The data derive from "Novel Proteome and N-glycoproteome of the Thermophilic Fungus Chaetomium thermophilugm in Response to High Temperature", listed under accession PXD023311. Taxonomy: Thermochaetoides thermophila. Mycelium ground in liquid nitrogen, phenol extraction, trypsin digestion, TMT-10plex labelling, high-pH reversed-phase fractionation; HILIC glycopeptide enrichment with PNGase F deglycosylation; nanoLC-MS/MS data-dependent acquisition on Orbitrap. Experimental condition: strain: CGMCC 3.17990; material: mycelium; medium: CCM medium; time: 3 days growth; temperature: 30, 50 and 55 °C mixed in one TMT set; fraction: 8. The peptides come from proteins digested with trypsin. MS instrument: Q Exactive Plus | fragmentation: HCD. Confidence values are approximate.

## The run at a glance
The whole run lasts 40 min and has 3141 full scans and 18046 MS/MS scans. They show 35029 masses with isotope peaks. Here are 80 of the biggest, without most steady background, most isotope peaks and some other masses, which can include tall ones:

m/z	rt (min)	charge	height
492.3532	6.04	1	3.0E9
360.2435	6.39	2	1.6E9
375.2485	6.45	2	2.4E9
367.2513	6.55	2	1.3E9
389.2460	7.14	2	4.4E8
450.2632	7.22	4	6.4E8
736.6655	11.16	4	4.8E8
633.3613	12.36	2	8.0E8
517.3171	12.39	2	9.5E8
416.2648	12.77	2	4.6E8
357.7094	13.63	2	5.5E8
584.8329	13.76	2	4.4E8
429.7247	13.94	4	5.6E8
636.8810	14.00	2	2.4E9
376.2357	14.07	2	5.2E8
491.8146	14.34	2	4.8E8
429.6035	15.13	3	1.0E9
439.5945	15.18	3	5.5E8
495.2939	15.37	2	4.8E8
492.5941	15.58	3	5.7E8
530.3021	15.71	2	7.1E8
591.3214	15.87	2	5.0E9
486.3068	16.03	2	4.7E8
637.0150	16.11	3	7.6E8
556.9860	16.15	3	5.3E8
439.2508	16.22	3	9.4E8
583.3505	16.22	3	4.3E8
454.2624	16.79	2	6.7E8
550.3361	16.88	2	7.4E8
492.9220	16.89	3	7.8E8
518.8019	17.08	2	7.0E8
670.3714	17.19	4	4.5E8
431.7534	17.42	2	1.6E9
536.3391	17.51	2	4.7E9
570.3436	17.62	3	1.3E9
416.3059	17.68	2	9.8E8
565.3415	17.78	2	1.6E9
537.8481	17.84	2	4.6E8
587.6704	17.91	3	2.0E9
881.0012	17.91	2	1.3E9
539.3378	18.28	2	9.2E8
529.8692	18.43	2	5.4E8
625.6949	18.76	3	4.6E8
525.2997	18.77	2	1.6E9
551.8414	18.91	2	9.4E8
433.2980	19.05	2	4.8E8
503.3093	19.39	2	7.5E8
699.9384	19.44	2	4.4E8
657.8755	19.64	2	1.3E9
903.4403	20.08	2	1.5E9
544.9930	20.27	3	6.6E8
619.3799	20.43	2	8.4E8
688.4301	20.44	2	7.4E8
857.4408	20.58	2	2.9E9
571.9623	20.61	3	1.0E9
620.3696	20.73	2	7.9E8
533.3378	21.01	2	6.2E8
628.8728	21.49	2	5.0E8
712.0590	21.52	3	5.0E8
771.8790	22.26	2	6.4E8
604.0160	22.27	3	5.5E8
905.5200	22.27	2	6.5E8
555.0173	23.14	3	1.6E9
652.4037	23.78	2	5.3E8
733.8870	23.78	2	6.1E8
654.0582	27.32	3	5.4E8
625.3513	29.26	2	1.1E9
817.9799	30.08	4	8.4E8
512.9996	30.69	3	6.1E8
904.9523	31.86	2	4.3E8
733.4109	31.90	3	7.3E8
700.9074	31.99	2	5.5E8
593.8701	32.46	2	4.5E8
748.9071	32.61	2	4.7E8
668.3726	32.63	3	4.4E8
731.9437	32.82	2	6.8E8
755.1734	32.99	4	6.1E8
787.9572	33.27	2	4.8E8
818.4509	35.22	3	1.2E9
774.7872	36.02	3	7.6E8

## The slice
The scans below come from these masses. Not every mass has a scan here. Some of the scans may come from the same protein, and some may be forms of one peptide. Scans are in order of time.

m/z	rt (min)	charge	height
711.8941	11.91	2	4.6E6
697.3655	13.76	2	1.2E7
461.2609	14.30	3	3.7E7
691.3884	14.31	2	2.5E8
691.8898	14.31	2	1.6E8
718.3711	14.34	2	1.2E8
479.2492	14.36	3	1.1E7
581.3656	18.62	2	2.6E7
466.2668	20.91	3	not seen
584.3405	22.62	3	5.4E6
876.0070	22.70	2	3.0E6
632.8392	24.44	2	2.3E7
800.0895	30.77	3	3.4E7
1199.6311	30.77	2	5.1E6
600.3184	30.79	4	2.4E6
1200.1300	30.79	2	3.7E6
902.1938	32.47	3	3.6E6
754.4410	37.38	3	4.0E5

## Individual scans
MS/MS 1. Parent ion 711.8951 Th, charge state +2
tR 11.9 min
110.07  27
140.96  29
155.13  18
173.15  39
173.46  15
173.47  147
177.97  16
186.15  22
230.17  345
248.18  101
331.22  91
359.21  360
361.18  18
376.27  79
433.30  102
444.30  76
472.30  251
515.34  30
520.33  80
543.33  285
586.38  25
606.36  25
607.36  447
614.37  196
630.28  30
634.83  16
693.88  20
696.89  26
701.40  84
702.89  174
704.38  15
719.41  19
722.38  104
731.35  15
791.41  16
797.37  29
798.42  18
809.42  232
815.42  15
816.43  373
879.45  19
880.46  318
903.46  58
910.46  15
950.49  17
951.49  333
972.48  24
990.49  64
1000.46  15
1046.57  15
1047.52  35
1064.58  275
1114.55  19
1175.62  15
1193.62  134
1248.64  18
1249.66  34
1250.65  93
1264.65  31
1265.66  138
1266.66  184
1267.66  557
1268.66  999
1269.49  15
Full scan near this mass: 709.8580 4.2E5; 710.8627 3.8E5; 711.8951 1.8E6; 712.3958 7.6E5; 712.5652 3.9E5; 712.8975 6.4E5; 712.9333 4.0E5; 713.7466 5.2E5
Marked peaks:
whole tag 230.17
a1 331.22
b1 359.21
y1 376.27
y2 433.30
a2 444.30
b2 472.30
a3 515.34
y3 520.33
b3 543.33
a4 586.38
y4 607.36
b4 614.37
b5 701.40
prec-H2O^2 702.89
y5-H2O 704.38
y5 722.38
y6-H2O 791.41
b6-H2O 798.42
y6 809.42
b6 816.43
y7 880.46
b7 903.46
y8 951.49
b8-H2O 972.48
b8 990.49
y9-H2O 1046.57
b9 1047.52
y9 1064.58
Possible sequences:
  [+229.1629]-ELAASDSSGK[+229.1629] (confident)
Protein: chitinase (CTHT_0012900, G0S1A4, Chaetomium thermophilum)

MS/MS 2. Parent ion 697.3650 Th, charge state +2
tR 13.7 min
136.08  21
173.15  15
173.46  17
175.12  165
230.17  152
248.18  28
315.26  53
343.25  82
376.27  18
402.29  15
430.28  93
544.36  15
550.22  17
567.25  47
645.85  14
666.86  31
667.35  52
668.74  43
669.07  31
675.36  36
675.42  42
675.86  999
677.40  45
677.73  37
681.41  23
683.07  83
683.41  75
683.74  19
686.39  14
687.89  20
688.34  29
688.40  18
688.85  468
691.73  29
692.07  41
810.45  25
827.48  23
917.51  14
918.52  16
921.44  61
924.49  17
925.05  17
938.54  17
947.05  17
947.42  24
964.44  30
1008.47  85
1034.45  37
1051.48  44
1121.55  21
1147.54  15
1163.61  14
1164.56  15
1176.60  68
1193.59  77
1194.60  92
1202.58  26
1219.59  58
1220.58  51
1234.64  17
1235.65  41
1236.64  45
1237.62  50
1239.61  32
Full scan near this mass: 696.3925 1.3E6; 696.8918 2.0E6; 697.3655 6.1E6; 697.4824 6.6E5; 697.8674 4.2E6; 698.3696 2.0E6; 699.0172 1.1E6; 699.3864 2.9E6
Marked peaks: nothing assigned
Possible sequences: no peptide assigned

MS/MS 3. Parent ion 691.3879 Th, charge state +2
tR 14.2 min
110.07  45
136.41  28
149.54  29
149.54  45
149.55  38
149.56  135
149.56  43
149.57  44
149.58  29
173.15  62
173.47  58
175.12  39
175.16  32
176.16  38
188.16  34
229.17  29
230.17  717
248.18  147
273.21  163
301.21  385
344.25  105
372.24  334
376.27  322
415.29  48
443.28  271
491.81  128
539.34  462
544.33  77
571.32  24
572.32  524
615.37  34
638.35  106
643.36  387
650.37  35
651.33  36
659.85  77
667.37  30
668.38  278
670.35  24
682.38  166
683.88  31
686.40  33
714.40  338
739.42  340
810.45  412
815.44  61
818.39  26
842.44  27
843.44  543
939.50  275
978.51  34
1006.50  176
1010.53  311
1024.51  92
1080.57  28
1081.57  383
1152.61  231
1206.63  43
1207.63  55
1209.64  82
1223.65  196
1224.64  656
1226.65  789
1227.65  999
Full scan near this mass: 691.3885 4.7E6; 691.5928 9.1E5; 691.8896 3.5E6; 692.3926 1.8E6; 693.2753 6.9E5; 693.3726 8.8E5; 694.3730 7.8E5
Marked peaks:
whole tag 230.17
a1 273.21
b1 301.21
a2 344.25
b2 372.24
y1 376.27
a3 415.29
b3 443.28
y2 539.34
a4 544.33
b4 572.32
a5 615.37
b5 643.36
y3-H2O 650.37
y3 668.38
prec-H2O^2 682.38
a6 686.40
b6 714.40
y4 739.42
y5 810.45
a7 815.44
b7 843.44
y6 939.50
a8 978.51
b8 1006.50
y7 1010.53
y8 1081.57
Possible sequences:
  [+229.1629]-AAAEAAEYK[+229.1629] (confident)
Protein: ATP synthase F(0) complex subunit e, mitochondrial (CTHT_0056980, G0SCF0, Chaetomium thermophilum)

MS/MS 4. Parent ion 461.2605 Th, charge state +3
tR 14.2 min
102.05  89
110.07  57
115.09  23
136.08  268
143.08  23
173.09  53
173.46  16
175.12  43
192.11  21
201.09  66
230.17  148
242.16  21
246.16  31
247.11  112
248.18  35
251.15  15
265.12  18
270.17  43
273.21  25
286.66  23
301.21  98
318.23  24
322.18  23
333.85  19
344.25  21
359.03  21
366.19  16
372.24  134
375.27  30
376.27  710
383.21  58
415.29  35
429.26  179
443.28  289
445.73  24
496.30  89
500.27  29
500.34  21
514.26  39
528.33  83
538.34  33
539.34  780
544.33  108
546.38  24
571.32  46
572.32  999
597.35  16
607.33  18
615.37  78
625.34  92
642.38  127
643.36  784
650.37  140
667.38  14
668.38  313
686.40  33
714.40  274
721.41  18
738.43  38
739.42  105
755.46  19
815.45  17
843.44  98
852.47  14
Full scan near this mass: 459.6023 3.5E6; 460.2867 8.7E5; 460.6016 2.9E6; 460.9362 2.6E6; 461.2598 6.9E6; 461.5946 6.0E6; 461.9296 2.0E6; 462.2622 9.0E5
The same neutral mass as scan 3, at another charge and at about the same time. Recurring here: that scan's b4, b5, b6, b7, y1, y2, y3 and y4.
Marked peaks:
imm(E) 102.05
internal AA-CO 115.09
imm(Y) 136.08
internal AA 143.08
internal AE-CO 173.09
internal AE 201.09
whole tag 230.17
y2^2 270.17
a1 273.21
b1 301.21
a2 344.25
b2 372.24
y1 376.27
a3 415.29
b3 443.28
y2 539.34
a4 544.33
b4 572.32
a5 615.37
b5 643.36
y3-H2O 650.37
y3 668.38
a6 686.40
b6 714.40
y4-H2O 721.41
y4 739.42
a7 815.45
b7 843.44
Possible sequences:
  [+229.1629]-AAAEAAEYK[+229.1629] (confident)
Protein: ATP synthase F(0) complex subunit e, mitochondrial (CTHT_0056980, G0SCF0, Chaetomium thermophilum)

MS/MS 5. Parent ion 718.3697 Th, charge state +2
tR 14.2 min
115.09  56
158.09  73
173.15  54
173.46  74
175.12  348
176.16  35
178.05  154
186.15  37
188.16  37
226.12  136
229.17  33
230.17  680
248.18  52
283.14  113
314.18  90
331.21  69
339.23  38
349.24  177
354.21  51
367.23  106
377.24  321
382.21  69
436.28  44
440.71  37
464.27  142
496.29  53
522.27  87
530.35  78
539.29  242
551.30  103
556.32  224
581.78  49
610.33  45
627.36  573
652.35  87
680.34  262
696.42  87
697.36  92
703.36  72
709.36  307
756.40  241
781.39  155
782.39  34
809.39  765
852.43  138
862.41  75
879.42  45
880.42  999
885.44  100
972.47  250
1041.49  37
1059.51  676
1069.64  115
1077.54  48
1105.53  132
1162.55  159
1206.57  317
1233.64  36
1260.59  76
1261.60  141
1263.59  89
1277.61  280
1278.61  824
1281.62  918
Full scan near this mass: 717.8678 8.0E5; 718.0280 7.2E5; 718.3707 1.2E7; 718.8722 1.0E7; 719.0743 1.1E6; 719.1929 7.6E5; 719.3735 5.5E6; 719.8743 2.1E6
Marked peaks:
y1-NH3 158.09
y1 175.12
internal PQ 226.12
whole tag 230.17
internal PQG 283.14
y6^2 314.18
y3 331.21
a1 349.24
b1 377.24
internal PQGV 382.21
a2 436.28
b2 464.27
y5-NH3 539.29
b3 551.30
y5 556.32
y6-NH3 610.33
y6 627.36
a4 652.35
b4 680.34
prec-H2O^2 709.36
y7 756.40
a5 781.39
b5 809.39
a6 852.43
b6-H2O 862.41
b6 880.42
y8 885.44
y9 972.47
y10-H2O 1041.49
y10 1059.51
a8 1077.54
b8 1105.53
b9 1162.55
Possible sequences:
  [+229.1629]-FSSEEAPQGVR (confident)
Protein: Arp2/3 complex 34 kDa subunit (CTHT_0003440, G0RZM0, Chaetomium thermophilum)

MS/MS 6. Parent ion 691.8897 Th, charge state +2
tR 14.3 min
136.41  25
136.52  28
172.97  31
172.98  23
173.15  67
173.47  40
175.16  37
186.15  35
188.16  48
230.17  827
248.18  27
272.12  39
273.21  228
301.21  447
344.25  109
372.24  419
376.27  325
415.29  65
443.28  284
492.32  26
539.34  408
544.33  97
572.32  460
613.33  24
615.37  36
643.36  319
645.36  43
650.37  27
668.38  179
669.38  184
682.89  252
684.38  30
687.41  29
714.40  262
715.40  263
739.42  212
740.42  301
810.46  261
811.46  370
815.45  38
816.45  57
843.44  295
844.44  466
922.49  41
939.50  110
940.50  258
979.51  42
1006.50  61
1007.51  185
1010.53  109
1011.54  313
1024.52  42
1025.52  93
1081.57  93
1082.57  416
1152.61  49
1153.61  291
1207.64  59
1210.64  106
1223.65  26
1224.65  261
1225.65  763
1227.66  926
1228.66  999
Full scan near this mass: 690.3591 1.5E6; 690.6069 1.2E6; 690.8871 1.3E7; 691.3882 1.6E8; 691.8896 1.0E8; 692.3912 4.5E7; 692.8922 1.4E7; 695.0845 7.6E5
Marked peaks:
whole tag 230.17
internal AAE 272.12
a1 273.21
b1 301.21
a2 344.25
b2 372.24
y1 376.27
a3 415.29
b3 443.28
y2 539.34
a4 544.33
b4 572.32
a5 615.37
b5 643.36
y3-H2O 650.37
y3 668.38
y3+i 669.38
b6 714.40
b6+i 715.40
y4 739.42
y4+i 740.42
y5 810.46
y5+i 811.46
a7 815.45
a7+i 816.45
b7 843.44
b7+i 844.44
y6 939.50
y6+i 940.50
b8 1006.50
b8+i 1007.51
y7 1010.53
y7+i 1011.54
y8 1081.57
y8+i 1082.57
Possible sequences:
  [+229.1629]-AAAEAAEYK[+229.1629] picked at isotope +1 (confident)
Protein: ATP synthase F(0) complex subunit e, mitochondrial (CTHT_0056980, G0SCF0, Chaetomium thermophilum)

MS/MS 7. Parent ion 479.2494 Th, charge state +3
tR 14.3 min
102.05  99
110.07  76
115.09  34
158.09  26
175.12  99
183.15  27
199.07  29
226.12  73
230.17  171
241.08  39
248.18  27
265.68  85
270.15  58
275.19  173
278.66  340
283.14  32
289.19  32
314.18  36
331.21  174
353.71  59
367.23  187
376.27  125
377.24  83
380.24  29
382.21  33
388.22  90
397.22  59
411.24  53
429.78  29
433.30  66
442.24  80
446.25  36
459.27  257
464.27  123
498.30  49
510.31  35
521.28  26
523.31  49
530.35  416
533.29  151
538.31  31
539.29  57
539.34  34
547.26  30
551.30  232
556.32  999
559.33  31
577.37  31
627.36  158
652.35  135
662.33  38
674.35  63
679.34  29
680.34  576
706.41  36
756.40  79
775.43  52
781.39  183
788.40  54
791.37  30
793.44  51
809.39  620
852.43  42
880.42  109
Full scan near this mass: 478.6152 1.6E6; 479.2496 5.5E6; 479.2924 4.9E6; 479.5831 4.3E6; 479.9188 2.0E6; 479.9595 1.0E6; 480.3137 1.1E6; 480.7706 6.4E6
Same neutral mass as scan 5, in a different charge state and at about the same time. Shared peaks include that scan's b5, b6, y1, y3, y5, y6, y6^2 and y7.
Marked peaks:
imm(E) 102.05
y1-NH3 158.09
y1 175.12
internal PQ 226.12
whole tag 230.17
y5-NH3^2 270.15
y5^2 278.66
internal PQG 283.14
y6^2 314.18
y3 331.21
b1 377.24
internal PQGV 382.21
y4-NH3 442.24
y4 459.27
b2 464.27
a3 523.31
b3-H2O 533.29
y5-NH3 539.29
b3 551.30
y5 556.32
y6 627.36
a4 652.35
b4-H2O 662.33
b4 680.34
y7 756.40
a5 781.39
b5-H2O 791.37
b5 809.39
a6 852.43
b6 880.42
Possible sequences:
  [+229.1629]-FSSEEAPQGVR (confident)
Protein: Arp2/3 complex 34 kDa subunit (CTHT_0003440, G0RZM0, Chaetomium thermophilum)

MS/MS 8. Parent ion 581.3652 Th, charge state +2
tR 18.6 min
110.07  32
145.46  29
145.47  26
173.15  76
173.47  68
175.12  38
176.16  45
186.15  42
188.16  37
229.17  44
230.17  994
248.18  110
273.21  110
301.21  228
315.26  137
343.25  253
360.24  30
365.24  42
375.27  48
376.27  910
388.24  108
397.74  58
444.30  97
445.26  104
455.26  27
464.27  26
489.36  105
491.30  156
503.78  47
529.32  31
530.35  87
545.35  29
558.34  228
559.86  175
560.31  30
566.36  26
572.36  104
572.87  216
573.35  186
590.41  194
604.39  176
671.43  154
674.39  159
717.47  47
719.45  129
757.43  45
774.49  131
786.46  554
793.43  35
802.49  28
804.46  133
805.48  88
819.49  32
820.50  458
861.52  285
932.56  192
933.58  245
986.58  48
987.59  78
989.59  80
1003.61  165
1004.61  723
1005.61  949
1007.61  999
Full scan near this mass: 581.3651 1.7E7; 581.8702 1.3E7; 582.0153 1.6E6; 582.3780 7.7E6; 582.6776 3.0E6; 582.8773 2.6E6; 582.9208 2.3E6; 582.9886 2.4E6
Marked peaks:
whole tag 230.17
a1 273.21
b1 301.21
a2 360.24
y1 376.27
b2 388.24
b3 445.26
y2 491.30
a4 530.35
b4 558.34
prec-H2O^2 572.36
y3 604.39
b5 671.43
y4 717.47
y5 774.49
b6 786.46
y6 861.52
Possible sequences:
  [+229.1629]-ASGLLDK[+229.1629] (confident)
Protein: H/ACA ribonucleoprotein complex subunit CBF5 (CBF5, G0SGK0, Chaetomium thermophilum)

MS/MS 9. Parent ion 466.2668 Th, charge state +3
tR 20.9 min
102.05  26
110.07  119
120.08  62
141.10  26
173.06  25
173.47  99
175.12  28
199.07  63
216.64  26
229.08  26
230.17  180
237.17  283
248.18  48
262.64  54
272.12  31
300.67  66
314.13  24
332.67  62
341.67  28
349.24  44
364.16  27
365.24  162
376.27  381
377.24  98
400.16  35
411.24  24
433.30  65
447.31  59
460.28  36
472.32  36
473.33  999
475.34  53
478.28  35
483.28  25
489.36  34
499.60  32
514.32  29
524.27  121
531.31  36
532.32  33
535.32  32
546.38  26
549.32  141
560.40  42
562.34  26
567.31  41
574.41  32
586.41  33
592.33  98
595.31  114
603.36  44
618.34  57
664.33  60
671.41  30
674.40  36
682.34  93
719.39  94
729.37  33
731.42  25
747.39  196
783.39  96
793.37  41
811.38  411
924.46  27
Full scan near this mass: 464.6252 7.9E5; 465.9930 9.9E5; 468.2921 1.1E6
Marked peaks:
imm(E) 102.05
imm(F) 120.08
whole tag 230.17
y2^2 237.17
a1 349.24
y1 376.27
b1 377.24
b2-CH4SO 460.28
y2 473.33
b2 524.27
b3-CH4SO 531.31
a3 567.31
y3 586.41
b3 595.31
b4-CH4SO 618.34
b4-H2O 664.33
b4 682.34
b5-CH4SO 747.39
a5 783.39
b5-H2O 793.37
b5 811.38
b6 924.46
Possible sequences:
  [+229.1629]-FM[+15.9949]ASELPK[+229.1629] (confident)
Protein: Ribulose-phosphate 3-epimerase (CTHT_0003090, G0RZI6, Chaetomium thermophilum)

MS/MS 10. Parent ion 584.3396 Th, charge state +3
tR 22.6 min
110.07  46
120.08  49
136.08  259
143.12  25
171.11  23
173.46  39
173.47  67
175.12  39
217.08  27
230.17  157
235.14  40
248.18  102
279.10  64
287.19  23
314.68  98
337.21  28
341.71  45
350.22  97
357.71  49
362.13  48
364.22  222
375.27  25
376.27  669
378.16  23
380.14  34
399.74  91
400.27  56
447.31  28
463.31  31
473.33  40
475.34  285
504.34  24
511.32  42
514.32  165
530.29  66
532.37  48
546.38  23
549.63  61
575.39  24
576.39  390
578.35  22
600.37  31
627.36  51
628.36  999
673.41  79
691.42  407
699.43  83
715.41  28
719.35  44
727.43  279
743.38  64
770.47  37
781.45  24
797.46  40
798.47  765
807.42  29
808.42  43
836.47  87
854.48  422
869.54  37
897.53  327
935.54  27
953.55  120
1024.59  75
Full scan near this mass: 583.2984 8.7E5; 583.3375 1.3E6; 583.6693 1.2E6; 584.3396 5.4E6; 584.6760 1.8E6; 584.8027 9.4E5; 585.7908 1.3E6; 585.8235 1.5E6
Marked peaks:
imm(Y) 136.08
internal VA-CO 143.12
internal VA 171.11
internal DT 217.08
whole tag 230.17
internal YD 279.10
b1 287.19
y4-H2O^2 337.21
internal YDT-H2O 362.13
y1 376.27
internal VYD 378.16
internal YDT 380.14
b2 400.27
y2 475.34
b3 514.32
y3 576.39
a4 600.37
b4 628.36
y4-H2O 673.41
y4 691.42
a5 699.43
b5 727.43
a6 770.47
b6 798.47
y5-H2O 836.47
y5 854.48
a7 869.54
b7 897.53
y6-H2O 935.54
y6 953.55
y7 1024.59
Possible sequences:
  [+229.1629]-GLNNVAVYDTVK[+229.1629] (confident)
Protein: Cellular morphogenesis protein (CTHT_0003490, G0RZM5, Chaetomium thermophilum)

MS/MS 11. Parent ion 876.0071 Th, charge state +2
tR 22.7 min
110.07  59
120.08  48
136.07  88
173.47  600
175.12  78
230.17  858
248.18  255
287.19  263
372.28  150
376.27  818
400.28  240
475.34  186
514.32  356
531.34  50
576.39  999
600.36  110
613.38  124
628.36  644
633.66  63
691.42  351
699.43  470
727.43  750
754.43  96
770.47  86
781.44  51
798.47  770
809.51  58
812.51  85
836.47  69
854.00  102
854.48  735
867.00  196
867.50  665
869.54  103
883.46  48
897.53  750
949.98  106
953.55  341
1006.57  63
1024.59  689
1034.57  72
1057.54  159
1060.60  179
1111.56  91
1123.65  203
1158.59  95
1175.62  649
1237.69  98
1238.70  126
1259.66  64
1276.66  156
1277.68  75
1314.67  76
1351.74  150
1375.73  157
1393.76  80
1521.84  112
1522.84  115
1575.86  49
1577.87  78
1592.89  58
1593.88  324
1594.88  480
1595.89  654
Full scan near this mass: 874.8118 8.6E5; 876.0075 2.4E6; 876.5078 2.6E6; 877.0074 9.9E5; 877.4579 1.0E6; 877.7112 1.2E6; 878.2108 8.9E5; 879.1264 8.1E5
Same neutral mass as scan 10, at another charge and at about the same time. Recurring here: scan 10's b7, y1, y2, y3, y4, y5, y6 and y7.
Marked peaks:
imm(Y) 136.07
whole tag 230.17
b1 287.19
a2 372.28
y1 376.27
b2 400.28
y2 475.34
b3 514.32
y3 576.39
a4 600.36
b4 628.36
y4 691.42
a5 699.43
b5 727.43
a6 770.47
b6-NH3 781.44
b6 798.47
y5-H2O 836.47
y5 854.48
prec-H2O^2 867.00
prec-NH3^2 867.50
a7 869.54
b7 897.53
y6 953.55
y7-H2O 1006.57
y7 1024.59
b8 1060.60
y8 1123.65
b9-NH3 1158.59
b9 1175.62
y9 1237.69
y9+i 1238.70
y10 1351.74
b11 1375.73
Possible sequences:
  [+229.1629]-GLNNVAVYDTVK[+229.1629] (confident)
Protein: Cellular morphogenesis protein (CTHT_0003490, G0RZM5, Chaetomium thermophilum)

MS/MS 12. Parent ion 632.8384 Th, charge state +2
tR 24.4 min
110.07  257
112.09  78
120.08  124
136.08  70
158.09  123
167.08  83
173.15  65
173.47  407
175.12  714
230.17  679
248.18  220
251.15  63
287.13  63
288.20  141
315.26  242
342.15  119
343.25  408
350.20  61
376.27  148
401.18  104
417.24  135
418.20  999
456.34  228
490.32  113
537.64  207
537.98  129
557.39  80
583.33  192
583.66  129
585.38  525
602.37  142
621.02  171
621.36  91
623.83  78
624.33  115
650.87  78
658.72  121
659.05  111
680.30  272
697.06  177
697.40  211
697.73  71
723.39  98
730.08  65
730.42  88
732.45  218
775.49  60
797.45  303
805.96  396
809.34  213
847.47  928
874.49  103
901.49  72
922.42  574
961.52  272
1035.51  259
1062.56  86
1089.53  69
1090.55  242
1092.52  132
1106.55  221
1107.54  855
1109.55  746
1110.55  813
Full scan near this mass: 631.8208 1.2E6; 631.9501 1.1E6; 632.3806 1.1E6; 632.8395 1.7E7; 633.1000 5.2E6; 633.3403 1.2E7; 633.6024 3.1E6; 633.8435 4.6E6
Marked peaks:
imm(R-NH3) 112.09
imm(F) 120.08
y1-NH3 158.09
y1 175.12
whole tag 230.17
y2-NH3 287.13
a1 315.26
b1 343.25
y3-NH3 401.18
y3 418.20
b2 456.34
a3 557.39
b3 585.38
prec-H2O^2 623.83
prec-NH3^2 624.33
y5 680.30
b4 732.45
y6 809.34
b5 847.47
y7 922.42
b6 961.52
a7 1062.56
b7 1090.55
Possible sequences:
  [+229.1629]-LLEFDNER (confident)
Protein: H/ACA ribonucleoprotein complex subunit CBF5 (CBF5, G0SGK0, Chaetomium thermophilum)

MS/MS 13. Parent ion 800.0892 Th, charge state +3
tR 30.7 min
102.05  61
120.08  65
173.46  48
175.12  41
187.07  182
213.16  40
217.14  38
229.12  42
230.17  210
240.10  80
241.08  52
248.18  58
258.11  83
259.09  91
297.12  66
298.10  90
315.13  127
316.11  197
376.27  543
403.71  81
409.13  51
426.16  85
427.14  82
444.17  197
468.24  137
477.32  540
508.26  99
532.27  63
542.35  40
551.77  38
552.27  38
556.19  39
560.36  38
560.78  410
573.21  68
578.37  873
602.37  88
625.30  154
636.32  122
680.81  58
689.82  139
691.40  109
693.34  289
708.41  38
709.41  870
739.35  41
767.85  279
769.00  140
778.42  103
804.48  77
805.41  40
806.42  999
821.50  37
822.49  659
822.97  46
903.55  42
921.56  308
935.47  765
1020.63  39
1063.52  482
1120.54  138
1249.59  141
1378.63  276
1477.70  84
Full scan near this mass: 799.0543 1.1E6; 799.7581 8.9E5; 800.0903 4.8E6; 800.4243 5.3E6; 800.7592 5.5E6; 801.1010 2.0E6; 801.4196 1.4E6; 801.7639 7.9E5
Marked peaks:
imm(E) 102.05
internal GE 187.07
internal VL 213.16
internal EV 229.12
whole tag 230.17
internal EQ-H2O 240.10
internal EE-H2O 241.08
internal EQ 258.11
internal EE 259.09
internal EQG-H2O 297.12
internal GEE-H2O 298.10
internal EQG 315.13
internal GEE 316.11
y1 376.27
internal EQGE 444.17
y2 477.32
b2 508.26
y3-H2O 560.36
y3 578.37
b3 636.32
y4-H2O 691.40
b4 693.34
y4 709.41
y5-H2O 804.48
b5 806.42
y5 822.49
y6-H2O 903.55
y6 921.56
b6 935.47
y7 1020.63
b7 1063.52
b8 1120.54
b9 1249.59
b10 1378.63
b11 1477.70
Possible sequences:
  [+229.1629]-YDQGIEQGEEVVLMTTK[+229.1629] (confident)
Protein: H/ACA ribonucleoprotein complex subunit CBF5 (CBF5, G0SGK0, Chaetomium thermophilum)

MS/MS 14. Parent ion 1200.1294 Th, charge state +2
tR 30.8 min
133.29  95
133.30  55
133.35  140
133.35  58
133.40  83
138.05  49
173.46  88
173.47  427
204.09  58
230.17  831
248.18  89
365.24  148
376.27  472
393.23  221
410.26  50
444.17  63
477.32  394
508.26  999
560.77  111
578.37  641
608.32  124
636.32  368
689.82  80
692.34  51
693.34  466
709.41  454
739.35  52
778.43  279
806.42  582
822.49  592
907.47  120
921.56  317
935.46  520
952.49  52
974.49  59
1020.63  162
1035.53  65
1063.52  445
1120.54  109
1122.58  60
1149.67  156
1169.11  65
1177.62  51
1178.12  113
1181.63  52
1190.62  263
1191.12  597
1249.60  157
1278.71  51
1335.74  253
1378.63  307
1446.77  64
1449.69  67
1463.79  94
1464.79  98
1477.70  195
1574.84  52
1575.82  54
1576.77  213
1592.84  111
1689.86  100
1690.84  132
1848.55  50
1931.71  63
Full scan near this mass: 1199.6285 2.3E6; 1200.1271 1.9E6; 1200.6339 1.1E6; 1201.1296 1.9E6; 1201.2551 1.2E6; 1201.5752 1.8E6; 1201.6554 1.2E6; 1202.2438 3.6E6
Marked peaks:
whole tag 230.17
a1 365.24
y1 376.27
b1 393.23
internal EQGE 444.17
y2 477.32
b2 508.26
y3 578.37
a3 608.32
b3 636.32
b4 693.34
y4 709.41
a5 778.43
b5 806.42
y5 822.49
a6 907.47
y6 921.56
b6 935.46
y7 1020.63
a7 1035.53
b7 1063.52
b8 1120.54
y8 1149.67
prec-H2O^2 1190.62
prec-NH3^2 1191.12
b9 1249.60
y9 1278.71
y10 1335.74
b10 1378.63
y11-NH3 1446.77
y11 1463.79
y11+i 1464.79
b11 1477.70
y12-NH3 1575.82
b12 1576.77
y12 1592.84
b13 1689.86
Possible sequences:
  [+229.1629]-YDQGIEQGEEVVLMTTK[+229.1629] picked at isotope +1 (confident)
Protein: H/ACA ribonucleoprotein complex subunit CBF5 (CBF5, G0SGK0, Chaetomium thermophilum)

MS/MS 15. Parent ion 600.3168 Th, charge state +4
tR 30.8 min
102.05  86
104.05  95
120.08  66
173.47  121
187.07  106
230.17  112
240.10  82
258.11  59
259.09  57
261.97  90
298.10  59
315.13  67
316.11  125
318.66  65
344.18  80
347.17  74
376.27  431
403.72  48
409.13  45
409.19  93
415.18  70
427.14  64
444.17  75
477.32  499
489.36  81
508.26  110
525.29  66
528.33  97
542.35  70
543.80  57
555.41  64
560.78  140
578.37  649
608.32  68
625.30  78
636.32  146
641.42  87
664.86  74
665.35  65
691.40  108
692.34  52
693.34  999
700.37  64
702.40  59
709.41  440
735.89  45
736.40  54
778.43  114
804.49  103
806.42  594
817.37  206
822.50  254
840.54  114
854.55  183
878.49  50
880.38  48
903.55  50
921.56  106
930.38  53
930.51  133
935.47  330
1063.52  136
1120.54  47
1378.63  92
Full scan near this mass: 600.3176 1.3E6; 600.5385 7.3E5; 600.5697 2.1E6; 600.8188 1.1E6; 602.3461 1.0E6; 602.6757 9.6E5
The same neutral mass as scan 13, at another charge and at about the same time. The peaks in common include that scan's b8, b10, y1, y2, y3, y4, y5 and y6.
Marked peaks:
imm(E) 102.05
imm(M) 104.05
internal GE 187.07
whole tag 230.17
internal EQ-H2O 240.10
internal EQ 258.11
internal EE 259.09
internal GEE-H2O 298.10
internal EQG 315.13
internal GEE 316.11
y1 376.27
internal GEEV 415.18
internal EQGE 444.17
y2 477.32
b2 508.26
y3 578.37
a3 608.32
b3 636.32
a4 665.35
y4-H2O 691.40
b4 693.34
y4 709.41
a5 778.43
y5-H2O 804.49
b5 806.42
y5 822.50
y6-H2O 903.55
y6 921.56
b6 935.47
b7 1063.52
b8 1120.54
b10 1378.63
Possible sequences:
  [+229.1629]-YDQGIEQGEEVVLMTTK[+229.1629] (confident)
Protein: H/ACA ribonucleoprotein complex subunit CBF5 (CBF5, G0SGK0, Chaetomium thermophilum)

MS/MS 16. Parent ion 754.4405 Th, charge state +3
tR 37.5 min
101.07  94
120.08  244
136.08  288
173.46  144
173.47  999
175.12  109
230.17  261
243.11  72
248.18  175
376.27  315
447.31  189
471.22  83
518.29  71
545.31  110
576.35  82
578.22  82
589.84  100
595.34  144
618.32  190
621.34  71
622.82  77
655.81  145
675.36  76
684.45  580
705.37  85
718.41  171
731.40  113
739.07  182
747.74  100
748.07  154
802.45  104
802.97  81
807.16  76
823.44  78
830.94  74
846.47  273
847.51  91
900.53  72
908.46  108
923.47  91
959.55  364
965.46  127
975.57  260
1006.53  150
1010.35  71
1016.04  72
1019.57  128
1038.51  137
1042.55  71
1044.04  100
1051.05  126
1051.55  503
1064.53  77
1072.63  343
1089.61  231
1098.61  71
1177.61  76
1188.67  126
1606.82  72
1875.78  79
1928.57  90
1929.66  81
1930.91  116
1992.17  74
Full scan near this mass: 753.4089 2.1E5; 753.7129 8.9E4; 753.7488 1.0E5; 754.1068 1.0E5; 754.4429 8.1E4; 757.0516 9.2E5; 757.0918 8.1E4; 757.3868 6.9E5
Marked peaks:
imm(Q) 101.07
imm(Y) 136.08
y1 175.12
whole tag 230.17
y4 518.29
b4 684.45
y6 718.41
y7 846.47
b5 847.51
y8 959.55
b6 975.57
y9 1072.63
b7 1089.61
b8 1188.67
Possible sequences:
  [+229.1629]-LLLDYQNVLIQSILTER picked at isotope +1 (confident)
Protein: Arp2/3 complex 34 kDa subunit (CTHT_0003440, G0RZM0, Chaetomium thermophilum)

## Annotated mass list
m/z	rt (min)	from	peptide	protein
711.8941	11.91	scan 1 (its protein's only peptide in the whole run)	[+229.1629]-ELAASDSSGK[+229.1629]	chitinase (G0S1A4) (rests on one peptide)
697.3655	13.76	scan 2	unknown	-
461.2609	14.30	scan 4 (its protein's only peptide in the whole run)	[+229.1629]-AAAEAAEYK[+229.1629]	ATP synthase F(0) complex subunit e, mitochondrial (G0SCF0) (rests on one peptide)
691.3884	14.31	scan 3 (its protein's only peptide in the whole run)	[+229.1629]-AAAEAAEYK[+229.1629]	ATP synthase F(0) complex subunit e, mitochondrial (G0SCF0) (rests on one peptide)
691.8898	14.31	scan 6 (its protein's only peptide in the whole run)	[+229.1629]-AAAEAAEYK[+229.1629] picked at isotope +1	ATP synthase F(0) complex subunit e, mitochondrial (G0SCF0) (rests on one peptide)
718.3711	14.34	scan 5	[+229.1629]-FSSEEAPQGVR	Arp2/3 complex 34 kDa subunit (G0RZM0)
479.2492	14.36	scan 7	[+229.1629]-FSSEEAPQGVR	Arp2/3 complex 34 kDa subunit (G0RZM0)
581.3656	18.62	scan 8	[+229.1629]-ASGLLDK[+229.1629]	CBF5
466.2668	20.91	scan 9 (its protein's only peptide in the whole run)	[+229.1629]-FM[+15.9949]ASELPK[+229.1629]	Ribulose-phosphate 3-epimerase (G0RZI6) (rests on one peptide)
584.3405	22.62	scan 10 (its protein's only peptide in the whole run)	[+229.1629]-GLNNVAVYDTVK[+229.1629]	Cellular morphogenesis protein (G0RZM5) (rests on one peptide)
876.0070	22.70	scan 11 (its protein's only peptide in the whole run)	[+229.1629]-GLNNVAVYDTVK[+229.1629]	Cellular morphogenesis protein (G0RZM5) (rests on one peptide)
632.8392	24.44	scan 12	[+229.1629]-LLEFDNER	CBF5
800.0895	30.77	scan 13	[+229.1629]-YDQGIEQGEEVVLMTTK[+229.1629]	CBF5
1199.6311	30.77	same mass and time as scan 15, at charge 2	[+229.1629]-YDQGIEQGEEVVLMTTK[+229.1629]	CBF5
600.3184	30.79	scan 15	[+229.1629]-YDQGIEQGEEVVLMTTK[+229.1629]	CBF5
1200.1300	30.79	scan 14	[+229.1629]-YDQGIEQGEEVVLMTTK[+229.1629] picked at isotope +1	CBF5
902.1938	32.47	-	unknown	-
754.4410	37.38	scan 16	[+229.1629]-LLLDYQNVLIQSILTER picked at isotope +1	Arp2/3 complex 34 kDa subunit (G0RZM0)

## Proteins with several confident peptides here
- Scans 5, 7 and 16: 2 peptides of Arp2/3 complex 34 kDa subunit (CTHT_0003440, G0RZM0, Chaetomium thermophilum). These scans cover residues 2-18 and 141-151 of its 319 residues.
- Scans 8, 12, 13, 14 and 15: 3 peptides of H/ACA ribonucleoprotein complex subunit CBF5 (CBF5, G0SGK0, Chaetomium thermophilum). These scans cover residues 186-193, 306-322 and 377-383 of its 483 residues.